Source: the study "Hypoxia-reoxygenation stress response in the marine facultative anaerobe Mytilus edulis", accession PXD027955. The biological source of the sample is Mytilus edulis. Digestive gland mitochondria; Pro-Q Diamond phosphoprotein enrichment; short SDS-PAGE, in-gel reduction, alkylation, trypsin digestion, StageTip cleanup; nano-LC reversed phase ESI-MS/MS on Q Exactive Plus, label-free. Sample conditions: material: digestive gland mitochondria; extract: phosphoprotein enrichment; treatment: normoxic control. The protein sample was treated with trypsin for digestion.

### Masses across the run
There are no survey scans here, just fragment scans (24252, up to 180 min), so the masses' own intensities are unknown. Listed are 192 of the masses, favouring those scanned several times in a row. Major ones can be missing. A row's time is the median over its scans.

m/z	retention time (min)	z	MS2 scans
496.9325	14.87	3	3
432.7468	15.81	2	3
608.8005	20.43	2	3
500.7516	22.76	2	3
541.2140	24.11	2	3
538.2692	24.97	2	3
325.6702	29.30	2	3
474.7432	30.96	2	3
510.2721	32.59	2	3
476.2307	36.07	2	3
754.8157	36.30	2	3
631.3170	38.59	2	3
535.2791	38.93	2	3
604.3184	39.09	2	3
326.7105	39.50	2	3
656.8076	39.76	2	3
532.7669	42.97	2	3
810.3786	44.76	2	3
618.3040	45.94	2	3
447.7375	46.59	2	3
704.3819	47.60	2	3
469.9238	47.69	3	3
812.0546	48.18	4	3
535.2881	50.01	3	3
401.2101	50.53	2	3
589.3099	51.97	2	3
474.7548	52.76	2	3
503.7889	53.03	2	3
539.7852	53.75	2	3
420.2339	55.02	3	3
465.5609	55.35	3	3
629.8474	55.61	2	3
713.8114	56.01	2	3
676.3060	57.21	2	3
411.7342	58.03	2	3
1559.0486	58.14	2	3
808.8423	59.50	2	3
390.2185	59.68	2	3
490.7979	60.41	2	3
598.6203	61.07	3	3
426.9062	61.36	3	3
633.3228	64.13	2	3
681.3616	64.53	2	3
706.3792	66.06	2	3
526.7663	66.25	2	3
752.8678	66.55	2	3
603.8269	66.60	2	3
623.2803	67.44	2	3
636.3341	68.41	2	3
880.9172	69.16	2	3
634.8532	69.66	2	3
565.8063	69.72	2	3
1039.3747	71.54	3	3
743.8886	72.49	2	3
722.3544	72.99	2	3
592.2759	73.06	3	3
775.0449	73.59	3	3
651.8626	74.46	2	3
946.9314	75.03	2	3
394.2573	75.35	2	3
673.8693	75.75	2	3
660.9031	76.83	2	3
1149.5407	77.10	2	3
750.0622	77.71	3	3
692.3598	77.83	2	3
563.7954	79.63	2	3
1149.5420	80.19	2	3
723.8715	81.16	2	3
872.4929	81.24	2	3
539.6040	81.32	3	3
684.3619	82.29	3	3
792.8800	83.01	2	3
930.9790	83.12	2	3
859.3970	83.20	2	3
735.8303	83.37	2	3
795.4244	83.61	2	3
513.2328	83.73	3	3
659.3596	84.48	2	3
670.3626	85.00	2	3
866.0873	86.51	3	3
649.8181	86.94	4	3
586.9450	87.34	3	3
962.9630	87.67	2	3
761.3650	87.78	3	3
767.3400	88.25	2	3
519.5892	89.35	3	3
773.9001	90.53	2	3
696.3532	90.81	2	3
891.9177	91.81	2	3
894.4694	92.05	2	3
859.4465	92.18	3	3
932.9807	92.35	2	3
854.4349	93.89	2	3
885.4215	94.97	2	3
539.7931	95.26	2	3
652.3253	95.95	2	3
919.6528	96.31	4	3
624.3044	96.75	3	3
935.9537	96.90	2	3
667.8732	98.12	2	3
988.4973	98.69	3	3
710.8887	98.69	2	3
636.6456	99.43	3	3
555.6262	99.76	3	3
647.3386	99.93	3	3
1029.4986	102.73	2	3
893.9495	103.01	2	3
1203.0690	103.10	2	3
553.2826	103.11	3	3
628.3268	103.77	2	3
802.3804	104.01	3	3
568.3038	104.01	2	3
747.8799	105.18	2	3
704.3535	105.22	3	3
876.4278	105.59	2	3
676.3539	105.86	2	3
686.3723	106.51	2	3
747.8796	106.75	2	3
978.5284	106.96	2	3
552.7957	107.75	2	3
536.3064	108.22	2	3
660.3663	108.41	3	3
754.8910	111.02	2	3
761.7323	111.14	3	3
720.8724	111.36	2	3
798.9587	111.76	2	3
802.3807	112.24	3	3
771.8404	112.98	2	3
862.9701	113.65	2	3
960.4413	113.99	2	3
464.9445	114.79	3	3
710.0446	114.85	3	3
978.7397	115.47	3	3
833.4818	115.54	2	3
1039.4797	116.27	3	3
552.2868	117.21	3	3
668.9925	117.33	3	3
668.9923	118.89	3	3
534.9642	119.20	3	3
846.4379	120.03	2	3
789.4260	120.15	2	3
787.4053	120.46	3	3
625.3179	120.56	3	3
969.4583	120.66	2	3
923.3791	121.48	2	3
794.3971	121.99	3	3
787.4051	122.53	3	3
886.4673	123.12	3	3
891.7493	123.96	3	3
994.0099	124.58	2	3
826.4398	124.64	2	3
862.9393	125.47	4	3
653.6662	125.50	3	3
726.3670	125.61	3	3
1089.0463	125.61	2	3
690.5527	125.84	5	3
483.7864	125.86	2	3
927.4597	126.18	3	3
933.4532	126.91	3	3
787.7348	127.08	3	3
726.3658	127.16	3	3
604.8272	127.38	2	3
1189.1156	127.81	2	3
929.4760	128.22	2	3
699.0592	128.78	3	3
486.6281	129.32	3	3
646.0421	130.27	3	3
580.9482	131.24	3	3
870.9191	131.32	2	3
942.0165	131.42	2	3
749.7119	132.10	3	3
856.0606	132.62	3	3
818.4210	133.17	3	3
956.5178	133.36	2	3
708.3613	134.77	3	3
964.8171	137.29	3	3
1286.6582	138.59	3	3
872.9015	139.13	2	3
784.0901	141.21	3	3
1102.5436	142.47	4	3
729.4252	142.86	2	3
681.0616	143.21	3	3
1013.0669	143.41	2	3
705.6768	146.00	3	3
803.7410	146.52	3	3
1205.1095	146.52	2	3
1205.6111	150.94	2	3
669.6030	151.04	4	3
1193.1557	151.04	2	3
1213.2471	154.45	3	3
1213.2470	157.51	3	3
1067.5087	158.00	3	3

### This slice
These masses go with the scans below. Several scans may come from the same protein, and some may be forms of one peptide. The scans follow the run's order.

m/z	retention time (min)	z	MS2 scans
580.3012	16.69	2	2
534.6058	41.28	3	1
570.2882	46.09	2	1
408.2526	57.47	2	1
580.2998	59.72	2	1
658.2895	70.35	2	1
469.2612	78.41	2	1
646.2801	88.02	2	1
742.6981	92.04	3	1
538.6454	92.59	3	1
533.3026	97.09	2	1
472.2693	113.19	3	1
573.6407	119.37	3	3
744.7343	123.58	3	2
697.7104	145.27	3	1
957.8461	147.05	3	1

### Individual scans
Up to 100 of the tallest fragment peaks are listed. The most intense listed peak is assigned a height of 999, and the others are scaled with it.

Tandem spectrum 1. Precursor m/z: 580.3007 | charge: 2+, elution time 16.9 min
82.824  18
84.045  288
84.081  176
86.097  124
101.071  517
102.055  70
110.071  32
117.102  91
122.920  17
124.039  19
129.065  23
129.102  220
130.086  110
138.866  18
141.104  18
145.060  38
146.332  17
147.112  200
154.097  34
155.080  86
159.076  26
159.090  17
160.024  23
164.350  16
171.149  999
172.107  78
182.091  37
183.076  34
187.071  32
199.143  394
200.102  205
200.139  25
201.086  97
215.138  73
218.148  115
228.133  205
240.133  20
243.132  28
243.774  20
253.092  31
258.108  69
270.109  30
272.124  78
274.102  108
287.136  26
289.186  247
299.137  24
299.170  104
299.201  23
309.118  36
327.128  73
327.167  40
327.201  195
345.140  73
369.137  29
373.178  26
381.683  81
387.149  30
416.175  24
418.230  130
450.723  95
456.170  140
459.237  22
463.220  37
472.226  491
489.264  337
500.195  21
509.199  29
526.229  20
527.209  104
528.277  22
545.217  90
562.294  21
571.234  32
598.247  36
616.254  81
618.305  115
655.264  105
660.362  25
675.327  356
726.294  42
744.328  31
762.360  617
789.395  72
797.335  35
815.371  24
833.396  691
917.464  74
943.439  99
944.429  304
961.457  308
Shortlist:
1) VVQASGEAEAAK | 99%
Peak labels: 84.045 immonium E-H2O, 84.081 immonium K-NH3, 101.071 immonium Q, 102.055 immonium E, 129.102 y(1)-H2O, 130.086 y(1)-NH3, 145.060 SG internal, 147.112 y(1), 159.076 AS internal, 171.149 a(2), 172.107 QA-CO internal, 183.076 EA-H2O internal, 187.071 GE internal, 199.143 b(2), 200.102 QA internal, 200.139 y(2)-H2O, 201.086 EA internal, 218.148 y(2), 228.133 VQ internal, 258.108 GEA internal, 272.124 AEA internal, 274.102 SGE internal, 287.136 QAS internal, 289.186 y(3), 299.170 VQA internal, 327.201 b(3), 345.140 ASGE internal, 381.683 y(8)++, 387.149 GEAE internal, 418.230 y(4), 472.226 y(10)-H2O++, 489.264 y(5), 618.305 y(6), 675.327 y(7), 762.360 y(8), 833.396 y(9), 943.439 y(10)-H2O, 944.429 y(10)-NH3, 961.457 y(10)

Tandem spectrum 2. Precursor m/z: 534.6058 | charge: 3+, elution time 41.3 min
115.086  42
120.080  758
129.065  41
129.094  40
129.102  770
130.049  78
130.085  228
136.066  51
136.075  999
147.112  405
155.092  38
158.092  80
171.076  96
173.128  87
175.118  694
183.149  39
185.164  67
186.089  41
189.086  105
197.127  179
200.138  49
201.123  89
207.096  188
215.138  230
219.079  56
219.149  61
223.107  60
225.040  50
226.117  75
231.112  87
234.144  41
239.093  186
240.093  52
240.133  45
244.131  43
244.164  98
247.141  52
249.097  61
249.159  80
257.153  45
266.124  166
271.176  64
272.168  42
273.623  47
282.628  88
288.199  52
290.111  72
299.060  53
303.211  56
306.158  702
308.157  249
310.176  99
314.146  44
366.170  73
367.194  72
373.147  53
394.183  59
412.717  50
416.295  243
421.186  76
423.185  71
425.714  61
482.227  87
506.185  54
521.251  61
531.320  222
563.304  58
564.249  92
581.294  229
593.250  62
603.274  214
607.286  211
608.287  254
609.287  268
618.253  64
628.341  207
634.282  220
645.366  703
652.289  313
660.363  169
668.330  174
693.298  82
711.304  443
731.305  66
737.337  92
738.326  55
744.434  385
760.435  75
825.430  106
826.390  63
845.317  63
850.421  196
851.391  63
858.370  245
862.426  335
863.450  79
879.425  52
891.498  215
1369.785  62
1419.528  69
Shortlist:
1) HQQSTEFVNDLKR | 99%
Peak labels: 120.080 immonium F, 158.092 y(1)-NH3, 175.118 y(1), 200.138 y(3)-NH3++, 249.097 b(2)-NH3, 266.124 b(2), 282.628 b(5)-H2O++, 303.211 y(2), 394.183 b(3), 416.295 y(3), 531.320 y(4), 564.249 b(5)-H2O, 628.341 y(5)-NH3, 645.366 y(5), 693.298 b(6)-H2O, 711.304 b(6), 744.434 y(6), 858.370 b(7), 891.498 y(7)

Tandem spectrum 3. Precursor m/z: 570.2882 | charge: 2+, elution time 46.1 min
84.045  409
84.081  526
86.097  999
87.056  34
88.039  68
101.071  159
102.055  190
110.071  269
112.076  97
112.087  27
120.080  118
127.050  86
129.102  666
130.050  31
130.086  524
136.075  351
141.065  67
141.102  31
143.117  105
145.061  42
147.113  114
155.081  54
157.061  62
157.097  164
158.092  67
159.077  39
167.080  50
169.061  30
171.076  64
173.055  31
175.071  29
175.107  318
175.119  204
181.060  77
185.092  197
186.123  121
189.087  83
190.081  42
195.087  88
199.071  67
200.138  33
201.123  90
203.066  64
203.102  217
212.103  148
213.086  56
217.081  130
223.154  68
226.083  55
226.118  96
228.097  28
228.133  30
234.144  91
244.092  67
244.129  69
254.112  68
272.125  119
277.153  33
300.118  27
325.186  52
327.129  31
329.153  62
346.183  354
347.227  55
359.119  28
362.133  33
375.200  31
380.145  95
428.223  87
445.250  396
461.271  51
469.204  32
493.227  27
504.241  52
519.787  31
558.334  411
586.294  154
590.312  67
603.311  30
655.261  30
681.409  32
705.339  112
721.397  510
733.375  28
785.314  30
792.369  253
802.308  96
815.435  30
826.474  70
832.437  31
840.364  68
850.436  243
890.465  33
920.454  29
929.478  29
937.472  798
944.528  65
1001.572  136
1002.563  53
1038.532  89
Shortlist:
1) TTSEYLVGNR | 99%
Peak labels: 84.045 immonium E-H2O, 86.097 immonium L/I, 87.056 immonium N, 102.055 immonium E, 112.087 immonium R-NH3, 129.102 VG-CO internal, 136.075 immonium Y, 157.097 VG internal, 158.092 y(1)-NH3, 171.076 TS-H2O internal, 175.107 a(2), 175.119 y(1), 185.092 b(2)-H2O, 189.087 TS internal, 199.071 SE-H2O internal, 203.102 b(2), 217.081 SE internal, 272.125 b(3)-H2O, 277.153 YL internal, 329.153 y(3)-NH3, 346.183 y(3), 362.133 SEY-H2O internal, 380.145 SEY internal, 428.223 y(4)-NH3, 445.250 y(4), 493.227 SEYL internal, 558.334 y(5), 721.397 y(6), 850.436 y(7), 937.472 y(8)

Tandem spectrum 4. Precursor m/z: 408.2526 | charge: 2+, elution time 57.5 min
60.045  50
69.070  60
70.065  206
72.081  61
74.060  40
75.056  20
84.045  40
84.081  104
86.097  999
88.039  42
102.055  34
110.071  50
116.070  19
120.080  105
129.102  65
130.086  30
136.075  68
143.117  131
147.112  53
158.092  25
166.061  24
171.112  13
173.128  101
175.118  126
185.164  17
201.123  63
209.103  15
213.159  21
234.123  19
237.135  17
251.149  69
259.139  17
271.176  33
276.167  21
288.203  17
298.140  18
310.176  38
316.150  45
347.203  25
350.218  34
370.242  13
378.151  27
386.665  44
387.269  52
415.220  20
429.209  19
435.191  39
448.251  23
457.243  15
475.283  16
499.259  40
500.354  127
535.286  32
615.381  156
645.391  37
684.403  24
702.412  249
Shortlist:
1) ISDIVLR | 95%
Peak labels: 60.045 immonium S, 72.081 immonium V, 86.097 immonium L/I, 88.039 immonium D, 158.092 y(1)-NH3, 173.128 a(2), 175.118 y(1), 185.164 IV-CO internal, 201.123 b(2), 213.159 IV internal, 271.176 y(2)-NH3, 288.203 y(2), 298.140 b(3)-H2O, 316.150 b(3), 370.242 y(3)-NH3, 387.269 y(3), 415.220 SDIV internal, 500.354 y(4), 615.381 y(5), 684.403 y(6)-H2O, 702.412 y(6)

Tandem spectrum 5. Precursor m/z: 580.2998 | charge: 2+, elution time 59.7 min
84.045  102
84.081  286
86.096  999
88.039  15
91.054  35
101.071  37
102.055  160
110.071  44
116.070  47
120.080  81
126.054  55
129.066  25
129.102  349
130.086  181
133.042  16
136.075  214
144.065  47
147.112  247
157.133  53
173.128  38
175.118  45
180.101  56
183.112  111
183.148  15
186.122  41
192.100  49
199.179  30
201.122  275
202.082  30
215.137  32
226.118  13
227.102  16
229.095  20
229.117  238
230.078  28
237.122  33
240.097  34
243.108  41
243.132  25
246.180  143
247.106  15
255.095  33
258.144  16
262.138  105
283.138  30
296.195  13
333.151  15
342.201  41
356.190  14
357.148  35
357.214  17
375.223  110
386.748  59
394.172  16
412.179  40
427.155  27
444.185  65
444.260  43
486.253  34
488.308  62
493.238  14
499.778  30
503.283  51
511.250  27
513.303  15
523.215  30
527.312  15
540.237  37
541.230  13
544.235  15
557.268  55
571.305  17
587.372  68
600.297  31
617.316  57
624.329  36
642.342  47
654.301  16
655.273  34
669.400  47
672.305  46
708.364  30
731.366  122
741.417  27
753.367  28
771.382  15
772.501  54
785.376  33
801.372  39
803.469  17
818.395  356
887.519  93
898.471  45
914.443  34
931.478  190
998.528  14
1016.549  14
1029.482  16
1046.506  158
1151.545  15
Shortlist:
1) LDLSNNQIDK | 99%
Peak labels: 84.045 immonium Q-NH3, 84.081 immonium K-NH3, 86.096 immonium L/I, 88.039 immonium D, 101.071 immonium Q, 129.102 y(1)-H2O, 130.086 y(1)-NH3, 147.112 y(1), 201.122 a(2), 202.082 SN internal, 229.117 b(2), 243.108 NQ internal, 262.138 y(2), 342.201 b(3), 356.190 NQI internal, 357.148 NNQ internal, 357.214 y(3)-H2O, 375.223 y(3), 486.253 y(4)-NH3, 503.283 y(4), 600.297 y(5)-NH3, 617.316 y(5), 731.366 y(6), 785.376 b(7), 801.372 y(7)-NH3, 818.395 y(7), 931.478 y(8), 1029.482 y(9)-NH3, 1046.506 y(9)

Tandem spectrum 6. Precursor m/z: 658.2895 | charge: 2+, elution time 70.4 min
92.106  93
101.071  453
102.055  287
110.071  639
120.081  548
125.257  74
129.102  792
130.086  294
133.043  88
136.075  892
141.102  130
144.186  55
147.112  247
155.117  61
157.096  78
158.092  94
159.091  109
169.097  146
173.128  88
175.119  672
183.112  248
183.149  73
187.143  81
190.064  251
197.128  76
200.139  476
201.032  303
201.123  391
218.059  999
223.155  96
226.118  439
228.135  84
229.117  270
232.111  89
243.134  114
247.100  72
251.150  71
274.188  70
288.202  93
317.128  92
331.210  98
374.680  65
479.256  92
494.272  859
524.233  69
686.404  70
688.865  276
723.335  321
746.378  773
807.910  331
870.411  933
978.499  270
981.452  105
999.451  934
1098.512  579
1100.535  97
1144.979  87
Shortlist:
1) GC(+57.02)VEFNDYGVR | 99%
Peak labels: 102.055 immonium E, 120.081 immonium F, 129.102 GV-CO internal, 133.043 immonium C(cam), 136.075 immonium Y, 157.096 GV internal, 158.092 y(1)-NH3, 175.119 y(1), 190.064 a(2), 201.123 VE-CO internal, 218.059 b(2), 229.117 VE internal, 274.188 y(2), 317.128 b(3), 331.210 y(3), 494.272 y(4), 723.335 y(6), 870.411 y(7), 999.451 y(8), 1098.512 y(9)

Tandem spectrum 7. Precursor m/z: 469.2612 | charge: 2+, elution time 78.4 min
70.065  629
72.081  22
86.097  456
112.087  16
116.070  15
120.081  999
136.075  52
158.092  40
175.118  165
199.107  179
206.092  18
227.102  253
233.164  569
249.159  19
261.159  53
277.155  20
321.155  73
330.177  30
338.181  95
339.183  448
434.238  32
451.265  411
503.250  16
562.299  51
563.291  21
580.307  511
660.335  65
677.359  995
Shortlist:
1) FLPEIYR | 99%
Peak labels: 70.065 immonium P, 86.097 immonium L/I, 112.087 immonium R-NH3, 120.081 immonium F, 136.075 immonium Y, 158.092 y(1)-NH3, 175.118 y(1), 199.107 PE-CO internal, 227.102 PE internal, 233.164 a(2), 249.159 IY-CO internal, 261.159 b(2), 277.155 IY internal, 321.155 y(2)-NH3, 330.177 y(5)-H2O++, 338.181 y(2), 339.183 y(5)++, 434.238 y(3)-NH3, 451.265 y(3), 503.250 PEIY internal, 562.299 y(4)-H2O, 580.307 y(4), 660.335 y(5)-NH3, 677.359 y(5)

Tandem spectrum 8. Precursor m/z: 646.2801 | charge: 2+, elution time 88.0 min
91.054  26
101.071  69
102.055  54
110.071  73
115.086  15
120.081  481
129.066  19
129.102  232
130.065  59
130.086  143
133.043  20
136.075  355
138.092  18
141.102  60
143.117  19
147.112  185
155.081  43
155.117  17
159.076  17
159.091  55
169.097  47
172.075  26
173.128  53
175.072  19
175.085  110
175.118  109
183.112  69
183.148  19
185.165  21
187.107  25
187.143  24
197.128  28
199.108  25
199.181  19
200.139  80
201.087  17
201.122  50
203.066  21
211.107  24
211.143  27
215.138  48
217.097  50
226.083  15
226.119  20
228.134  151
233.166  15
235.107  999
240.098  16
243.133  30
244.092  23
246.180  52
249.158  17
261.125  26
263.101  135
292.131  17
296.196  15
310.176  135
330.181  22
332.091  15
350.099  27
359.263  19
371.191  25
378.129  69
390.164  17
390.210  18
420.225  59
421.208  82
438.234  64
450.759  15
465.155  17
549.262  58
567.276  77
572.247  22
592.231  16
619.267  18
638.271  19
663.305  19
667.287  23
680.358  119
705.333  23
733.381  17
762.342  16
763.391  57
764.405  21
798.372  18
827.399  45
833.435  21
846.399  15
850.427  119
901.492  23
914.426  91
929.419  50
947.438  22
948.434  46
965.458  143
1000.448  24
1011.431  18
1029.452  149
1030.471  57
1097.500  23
Shortlist:
1) DFDSM(+15.99)LEQYK | 99%
Peak labels: 101.071 immonium Q, 102.055 immonium E, 120.081 immonium F, 129.102 y(1)-H2O, 130.086 y(1)-NH3, 136.075 immonium Y, 147.112 y(1), 175.072 DS-CO internal, 203.066 DS internal, 215.138 LE-CO internal, 235.107 a(2), 243.133 LE internal, 261.125 M(+15.99)L internal, 263.101 b(2), 292.131 QY internal, 310.176 y(2), 332.091 DSM(+15.99)-H2O internal, 350.099 DSM(+15.99) internal, 371.191 LEQ internal, 378.129 b(3), 420.225 y(3)-H2O, 421.208 y(3)-NH3, 438.234 y(3), 465.155 b(4), 549.262 y(4)-H2O, 567.276 y(4), 680.358 y(5), 763.391 y(6)-CH4SO, 827.399 y(6), 850.427 y(7)-CH4SO, 914.426 y(7), 965.458 y(8)-CH4SO, 1011.431 y(8)-H2O, 1029.452 y(8)

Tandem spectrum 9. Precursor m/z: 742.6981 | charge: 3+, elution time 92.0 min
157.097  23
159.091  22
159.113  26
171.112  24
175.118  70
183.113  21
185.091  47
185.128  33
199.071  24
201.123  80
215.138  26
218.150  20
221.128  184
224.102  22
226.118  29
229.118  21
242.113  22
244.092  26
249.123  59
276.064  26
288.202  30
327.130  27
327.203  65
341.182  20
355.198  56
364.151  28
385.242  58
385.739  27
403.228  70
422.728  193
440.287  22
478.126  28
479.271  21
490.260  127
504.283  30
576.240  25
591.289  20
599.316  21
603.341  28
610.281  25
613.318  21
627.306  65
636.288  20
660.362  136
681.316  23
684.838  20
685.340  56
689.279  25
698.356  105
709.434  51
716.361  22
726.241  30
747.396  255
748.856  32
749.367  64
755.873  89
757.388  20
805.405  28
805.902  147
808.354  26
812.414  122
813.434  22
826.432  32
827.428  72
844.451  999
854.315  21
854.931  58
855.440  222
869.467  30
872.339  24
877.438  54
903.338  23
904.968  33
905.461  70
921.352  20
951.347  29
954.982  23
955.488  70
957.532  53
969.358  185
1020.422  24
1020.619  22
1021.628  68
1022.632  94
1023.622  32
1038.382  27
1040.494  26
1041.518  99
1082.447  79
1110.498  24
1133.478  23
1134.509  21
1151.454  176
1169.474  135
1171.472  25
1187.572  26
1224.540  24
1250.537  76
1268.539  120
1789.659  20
Shortlist:
1) TFDC(+57.02)SDKDLSVIPSGISNAAK with an M+1 precursor | 99%
Peak labels: 157.097 PS-CO internal, 171.112 GI internal, 185.091 PS internal, 201.123 y(2)-NH3, 218.150 y(2), 221.128 a(2), 224.102 PSG-H2O internal, 229.118 DL internal, 242.113 PSG internal, 249.123 b(2), 276.064 DC(+57.02) internal, 355.198 IPSG internal, 364.151 b(3), 403.228 y(4), 422.728 y(9)++, 478.126 DC(+57.02)SD internal, 479.271 y(10)++, 490.260 y(5), 576.240 b(10)-H2O++, 603.341 y(6), 660.362 y(7), 726.241 b(6), 747.396 y(8), 826.432 y(9)-H2O, 827.428 y(9)-NH3, 844.451 y(9), 951.347 b(8)-H2O, 957.532 y(10), 969.358 b(8), 1082.447 b(9), 1151.454 b(10)-H2O, 1169.474 b(10), 1250.537 b(11)-H2O, 1268.539 b(11)

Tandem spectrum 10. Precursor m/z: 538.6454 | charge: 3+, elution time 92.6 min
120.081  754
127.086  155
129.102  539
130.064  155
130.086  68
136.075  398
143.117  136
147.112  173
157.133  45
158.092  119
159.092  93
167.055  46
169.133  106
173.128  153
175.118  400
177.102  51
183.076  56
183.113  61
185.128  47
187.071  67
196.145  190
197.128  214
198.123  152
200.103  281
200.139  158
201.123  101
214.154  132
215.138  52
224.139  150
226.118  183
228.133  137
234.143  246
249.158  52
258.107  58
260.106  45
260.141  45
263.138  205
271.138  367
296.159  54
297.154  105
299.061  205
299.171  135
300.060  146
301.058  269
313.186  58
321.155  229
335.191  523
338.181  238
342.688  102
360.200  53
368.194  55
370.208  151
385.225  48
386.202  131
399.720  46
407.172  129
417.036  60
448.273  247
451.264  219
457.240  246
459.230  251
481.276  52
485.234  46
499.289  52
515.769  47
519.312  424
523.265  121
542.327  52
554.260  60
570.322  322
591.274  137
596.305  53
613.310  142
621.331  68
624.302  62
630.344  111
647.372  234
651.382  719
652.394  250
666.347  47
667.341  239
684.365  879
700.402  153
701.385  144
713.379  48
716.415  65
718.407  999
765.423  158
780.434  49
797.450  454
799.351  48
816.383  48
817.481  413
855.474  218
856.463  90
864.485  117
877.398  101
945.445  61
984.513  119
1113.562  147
Shortlist:
1) AKADAINIVAQAITSK | 99%
Peak labels: 127.086 b(3)-H2O++, 129.102 y(1)-H2O, 130.086 y(1)-NH3, 147.112 y(1), 159.092 y(3)-H2O++, 183.113 b(2)-NH3, 200.139 b(2), 234.143 y(2), 258.107 ADA internal, 271.138 AQA internal, 299.171 AIN internal, 313.186 QAI internal, 335.191 y(3), 342.688 b(7)++, 368.194 b(4)-H2O, 370.208 VAQA internal, 386.202 b(4), 448.273 y(4), 457.240 b(5), 519.312 y(5), 542.327 a(6), 570.322 b(6), 630.344 y(6)-NH3, 647.372 y(6), 666.347 b(7)-H2O, 667.341 b(7)-NH3, 684.365 b(7), 700.402 y(7)-H2O, 701.385 y(7)-NH3, 718.407 y(7), 797.450 b(8), 817.481 y(8)

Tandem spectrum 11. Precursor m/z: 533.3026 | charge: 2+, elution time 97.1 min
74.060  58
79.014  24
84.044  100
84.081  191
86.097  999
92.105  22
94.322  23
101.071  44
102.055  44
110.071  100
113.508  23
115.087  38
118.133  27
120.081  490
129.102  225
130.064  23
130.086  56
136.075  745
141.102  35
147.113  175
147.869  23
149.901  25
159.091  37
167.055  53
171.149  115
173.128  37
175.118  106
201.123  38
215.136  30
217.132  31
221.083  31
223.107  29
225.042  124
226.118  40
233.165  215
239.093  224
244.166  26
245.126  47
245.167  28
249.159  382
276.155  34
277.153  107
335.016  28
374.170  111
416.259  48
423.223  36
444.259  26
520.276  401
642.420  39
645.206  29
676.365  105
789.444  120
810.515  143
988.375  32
Shortlist:
1) LYLGVPFEK | 99%
Peak labels: 84.044 immonium E-H2O, 84.081 immonium K-NH3, 86.097 immonium L/I, 102.055 immonium E, 120.081 immonium F, 129.102 y(1)-H2O, 130.086 y(1)-NH3, 136.075 immonium Y, 147.113 y(1), 217.132 PF-CO internal, 245.126 PF internal, 249.159 a(2), 276.155 y(2), 277.153 b(2), 374.170 PFE internal, 423.223 y(3), 520.276 y(4), 676.365 y(6), 789.444 y(7)

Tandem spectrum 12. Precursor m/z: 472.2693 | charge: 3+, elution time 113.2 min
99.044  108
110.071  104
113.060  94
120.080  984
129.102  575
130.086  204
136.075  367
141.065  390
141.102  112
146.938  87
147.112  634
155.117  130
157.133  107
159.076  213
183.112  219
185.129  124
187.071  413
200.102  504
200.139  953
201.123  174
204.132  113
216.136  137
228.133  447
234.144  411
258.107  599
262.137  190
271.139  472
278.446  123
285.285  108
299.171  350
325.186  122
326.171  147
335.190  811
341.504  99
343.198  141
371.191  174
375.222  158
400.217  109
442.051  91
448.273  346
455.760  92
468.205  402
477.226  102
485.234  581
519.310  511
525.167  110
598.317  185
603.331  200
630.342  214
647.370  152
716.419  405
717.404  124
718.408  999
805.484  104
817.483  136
Compared with scan 10, the neutral mass is about 199.13 Da lighter. Recurring here: scan 10's y(1), y(2), y(3), y(4), y(5), y(6) and y(7). Shifted by that mass: that scan's b(4) to 187.071 (b(2) here), b(5) to 258.107 (b(3) here), b(6) to 371.191 (b(4) here), b(7) to 485.234 (b(5) here), b(8) to 598.317 (b(6) here).
Shortlist:
1) ADAINIVAQAITSK | 99%
Peak labels: 129.102 y(1)-H2O, 130.086 y(1)-NH3, 147.112 y(1), 157.133 AI-CO internal, 159.076 a(2), 185.129 AI internal, 187.071 b(2), 200.102 AQ internal, 200.139 IN-CO internal, 216.136 y(2)-H2O, 228.133 IN internal, 234.144 y(2), 258.107 b(3), 271.139 AQA internal, 299.171 AIN internal, 335.190 y(3), 343.198 a(4), 371.191 b(4), 448.273 y(4), 468.205 b(5)-NH3, 485.234 b(5), 519.310 y(5), 598.317 b(6), 630.342 y(6)-NH3, 647.370 y(6), 718.408 y(7)

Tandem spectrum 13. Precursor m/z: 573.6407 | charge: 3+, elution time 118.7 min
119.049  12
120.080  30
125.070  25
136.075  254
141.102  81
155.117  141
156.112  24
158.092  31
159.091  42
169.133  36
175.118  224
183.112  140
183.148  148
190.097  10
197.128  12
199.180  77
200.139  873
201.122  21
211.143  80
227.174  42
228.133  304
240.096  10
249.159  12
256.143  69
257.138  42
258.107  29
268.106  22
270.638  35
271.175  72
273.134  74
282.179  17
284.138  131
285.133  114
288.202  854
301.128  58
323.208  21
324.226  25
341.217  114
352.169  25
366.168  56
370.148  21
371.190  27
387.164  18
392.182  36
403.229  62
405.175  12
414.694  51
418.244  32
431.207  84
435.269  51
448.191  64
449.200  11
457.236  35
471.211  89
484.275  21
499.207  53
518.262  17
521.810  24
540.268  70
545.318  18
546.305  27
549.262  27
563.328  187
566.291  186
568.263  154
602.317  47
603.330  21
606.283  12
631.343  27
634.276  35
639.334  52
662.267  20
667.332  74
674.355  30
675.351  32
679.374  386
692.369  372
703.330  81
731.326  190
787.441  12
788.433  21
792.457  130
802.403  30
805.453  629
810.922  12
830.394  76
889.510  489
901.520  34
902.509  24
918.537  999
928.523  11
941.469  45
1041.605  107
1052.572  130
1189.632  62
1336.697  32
Shortlist:
1) VPWFHYPIIYDIR | 99%
Peak labels: 120.080 immonium F, 136.075 immonium Y, 158.092 y(1)-NH3, 159.091 immonium W, 169.133 a(2), 175.118 y(1), 197.128 b(2), 271.175 y(2)-NH3, 288.202 y(2), 324.226 PII internal, 392.182 IYD internal, 403.229 y(3), 431.207 PWF internal, 471.211 WFH internal, 549.262 y(4)-NH3, 566.291 y(4), 568.263 PWFH internal, 602.317 PIIYD internal, 634.276 WFHY internal, 639.334 a(5), 667.332 b(5), 679.374 y(5), 731.326 PWFHY internal, 792.457 y(6), 802.403 a(6), 830.394 b(6), 889.510 y(7), 1052.572 y(8), 1189.632 y(9), 1336.697 y(10)

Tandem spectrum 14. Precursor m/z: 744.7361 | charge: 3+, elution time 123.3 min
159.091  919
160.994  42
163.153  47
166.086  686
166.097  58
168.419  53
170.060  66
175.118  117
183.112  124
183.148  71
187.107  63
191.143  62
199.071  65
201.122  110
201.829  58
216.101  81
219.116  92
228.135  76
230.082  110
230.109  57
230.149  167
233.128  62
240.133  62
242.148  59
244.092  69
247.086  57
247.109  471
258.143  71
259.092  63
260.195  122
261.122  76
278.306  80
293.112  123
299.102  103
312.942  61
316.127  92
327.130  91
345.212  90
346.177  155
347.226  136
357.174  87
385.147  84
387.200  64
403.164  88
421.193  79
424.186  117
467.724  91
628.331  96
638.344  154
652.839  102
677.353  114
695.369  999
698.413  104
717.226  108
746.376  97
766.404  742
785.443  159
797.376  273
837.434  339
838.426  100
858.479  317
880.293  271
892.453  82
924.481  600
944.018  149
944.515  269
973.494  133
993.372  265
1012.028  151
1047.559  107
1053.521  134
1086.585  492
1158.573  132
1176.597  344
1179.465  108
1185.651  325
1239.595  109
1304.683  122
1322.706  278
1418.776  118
Shortlist:
1) VM(+15.99)VLDAGIIKEFDSPNNLLK | 90%
Peak labels: 183.112 b(2)-CH4SO, 219.116 a(2), 247.109 b(2), 260.195 y(2), 346.177 b(3), 638.344 b(7)-CH4SO, 652.839 y(11)++, 698.413 y(6), 785.443 y(7), 944.018 y(17)++, 944.515 y(17)++ isotope, 1047.559 y(9), 1158.573 y(10)-H2O, 1176.597 y(10), 1185.651 b(11), 1304.683 y(11)

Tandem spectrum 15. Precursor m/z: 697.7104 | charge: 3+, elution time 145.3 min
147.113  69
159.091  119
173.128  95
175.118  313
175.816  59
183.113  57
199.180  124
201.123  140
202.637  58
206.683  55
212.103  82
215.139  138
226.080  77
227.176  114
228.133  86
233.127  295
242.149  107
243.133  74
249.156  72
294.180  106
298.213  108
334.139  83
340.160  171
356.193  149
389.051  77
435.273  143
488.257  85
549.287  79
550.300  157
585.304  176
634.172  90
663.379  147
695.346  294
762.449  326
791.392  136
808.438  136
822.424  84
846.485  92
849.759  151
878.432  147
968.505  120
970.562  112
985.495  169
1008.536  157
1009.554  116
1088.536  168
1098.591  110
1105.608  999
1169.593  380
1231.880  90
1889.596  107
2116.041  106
Shortlist:
1) IQNPNQIIPYM(+15.99)VLDIFR with an M+1 precursor | 98%
Peak labels: 175.118 y(1), 242.149 b(2), 340.160 QNP internal, 356.193 b(3), 435.273 y(3), 550.300 y(4), 585.304 y(9)++, 663.379 y(5), 695.346 b(6), 762.449 y(6), 791.392 b(7)-NH3, 808.438 b(7), 1105.608 y(9)-CH4SO, 1169.593 y(9)

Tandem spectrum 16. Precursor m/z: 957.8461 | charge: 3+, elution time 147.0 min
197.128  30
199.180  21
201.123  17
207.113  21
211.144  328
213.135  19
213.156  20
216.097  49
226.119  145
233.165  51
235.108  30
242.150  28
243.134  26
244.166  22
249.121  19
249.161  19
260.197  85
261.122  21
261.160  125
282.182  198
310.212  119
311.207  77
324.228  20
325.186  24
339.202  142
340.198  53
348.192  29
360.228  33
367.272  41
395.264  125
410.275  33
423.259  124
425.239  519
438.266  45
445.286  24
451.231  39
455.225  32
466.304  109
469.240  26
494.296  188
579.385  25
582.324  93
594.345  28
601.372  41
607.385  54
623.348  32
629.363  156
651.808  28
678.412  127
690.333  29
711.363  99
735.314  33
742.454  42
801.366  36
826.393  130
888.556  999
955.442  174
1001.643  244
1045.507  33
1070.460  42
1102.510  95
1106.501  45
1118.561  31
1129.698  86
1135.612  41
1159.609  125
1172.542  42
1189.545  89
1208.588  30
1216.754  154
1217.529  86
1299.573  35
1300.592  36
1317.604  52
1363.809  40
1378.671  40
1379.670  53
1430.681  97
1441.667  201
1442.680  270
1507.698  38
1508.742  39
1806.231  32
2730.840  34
Shortlist:
1) GAPLVDPGGKEIEDEFSQLPLAIAYLK with an M+1 precursor | 99%
Peak labels: 226.119 b(3), 260.197 y(2), 282.182 APL internal, 310.212 PLV internal, 311.207 a(4), 324.228 LPL internal, 339.202 b(4), 340.198 PGGK internal, 348.192 IAY internal, 395.264 LPLA internal, 410.275 a(5), 423.259 y(3), 425.239 PLVD internal, 438.266 b(5), 466.304 PLAIA internal, 469.240 PGGKE internal, 494.296 y(4), 582.324 PGGKEI internal, 607.385 y(5), 629.363 PLAIAY internal, 678.412 y(6), 888.556 y(8), 1001.643 y(9), 1129.698 y(10), 1159.609 y(21)++, 1216.754 y(11), 1363.809 y(12), 1378.671 b(14), 1379.670 b(14) isotope, 1507.698 b(15)

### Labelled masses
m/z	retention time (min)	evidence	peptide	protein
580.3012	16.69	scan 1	VVQASGEAEAAK	PHB2 (A0A8S3RSP0)
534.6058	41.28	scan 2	HQQSTEFVNDLKR	Colorectal mutant cancer protein (A0A8S3QQ77)
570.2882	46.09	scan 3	TTSEYLVGNR	TTF-type domain-containing protein (A0A8S3T841)
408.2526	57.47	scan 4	ISDIVLR	Uncharacterized protein (A0A8S3V091)
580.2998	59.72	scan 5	LDLSNNQIDK	Uncharacterized protein (A0A8S3V091)
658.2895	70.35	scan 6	GC(+57.02)VEFNDYGVR	ABC transporter domain-containing protein (A0A8S3VKU3)
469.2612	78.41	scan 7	FLPEIYR	PHB2 (A0A8S3RSP0)
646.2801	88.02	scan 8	DFDSM(+15.99)LEQYK	PHB2 (A0A8S3RSP0)
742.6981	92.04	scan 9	TFDC(+57.02)SDKDLSVIPSGISNAAK with an M+1 precursor	Uncharacterized protein (A0A8S3V091)
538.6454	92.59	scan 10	AKADAINIVAQAITSK	Uncharacterized protein C16G5.07c,Stomatin-like protein 2, mitochondrial (A0A8S3Q175)
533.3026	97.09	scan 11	LYLGVPFEK	TTF-type domain-containing protein (A0A8S3T841)
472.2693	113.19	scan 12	ADAINIVAQAITSK	Uncharacterized protein C16G5.07c,Stomatin-like protein 2, mitochondrial (A0A8S3Q175)
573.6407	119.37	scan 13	VPWFHYPIIYDIR	PHB2 (A0A8S3RSP0)
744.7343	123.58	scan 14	VM(+15.99)VLDAGIIKEFDSPNNLLK	ABC transporter domain-containing protein (A0A8S3VKU3)
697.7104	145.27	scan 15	IQNPNQIIPYM(+15.99)VLDIFR with an M+1 precursor	TTF-type domain-containing protein (A0A8S3T841)
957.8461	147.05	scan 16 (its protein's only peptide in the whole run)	GAPLVDPGGKEIEDEFSQLPLAIAYLK with an M+1 precursor	Mitochondrial import inner membrane translocase subunit TIM50 (A0A8S3V7C5) (rests on one peptide)

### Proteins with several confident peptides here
- Scans 1, 7, 8 and 13: 4 peptides of PHB2 (MEDL_23661, A0A8S3RSP0). These scans cover residues 69-81, 113-119, 222-233 and 355-364 of its 367 residues.
- Scans 3, 11 and 15: 3 peptides of TTF-type domain-containing protein (MEDL_40582, A0A8S3T841). These scans cover residues 39-48, 868-884 and 1080-1088 of its 1144 residues.
- Scans 4, 5 and 9: 3 peptides of Uncharacterized protein (MEDL_62856, A0A8S3V091). These scans cover residues 35-55, 126-132 and 152-161 of its 313 residues.
- Scans 6 and 14: 2 peptides of ABC transporter domain-containing protein (MEDL_68158, A0A8S3VKU3). These scans cover residues 113-123 and 319-338 of its 355 residues.
- Scans 10 and 12: 2 peptides of Uncharacterized protein C16G5.07c,Stomatin-like protein 2, mitochondrial (MEDL_5440, A0A8S3Q175). These scans cover residues 223-238 of its 342 residues.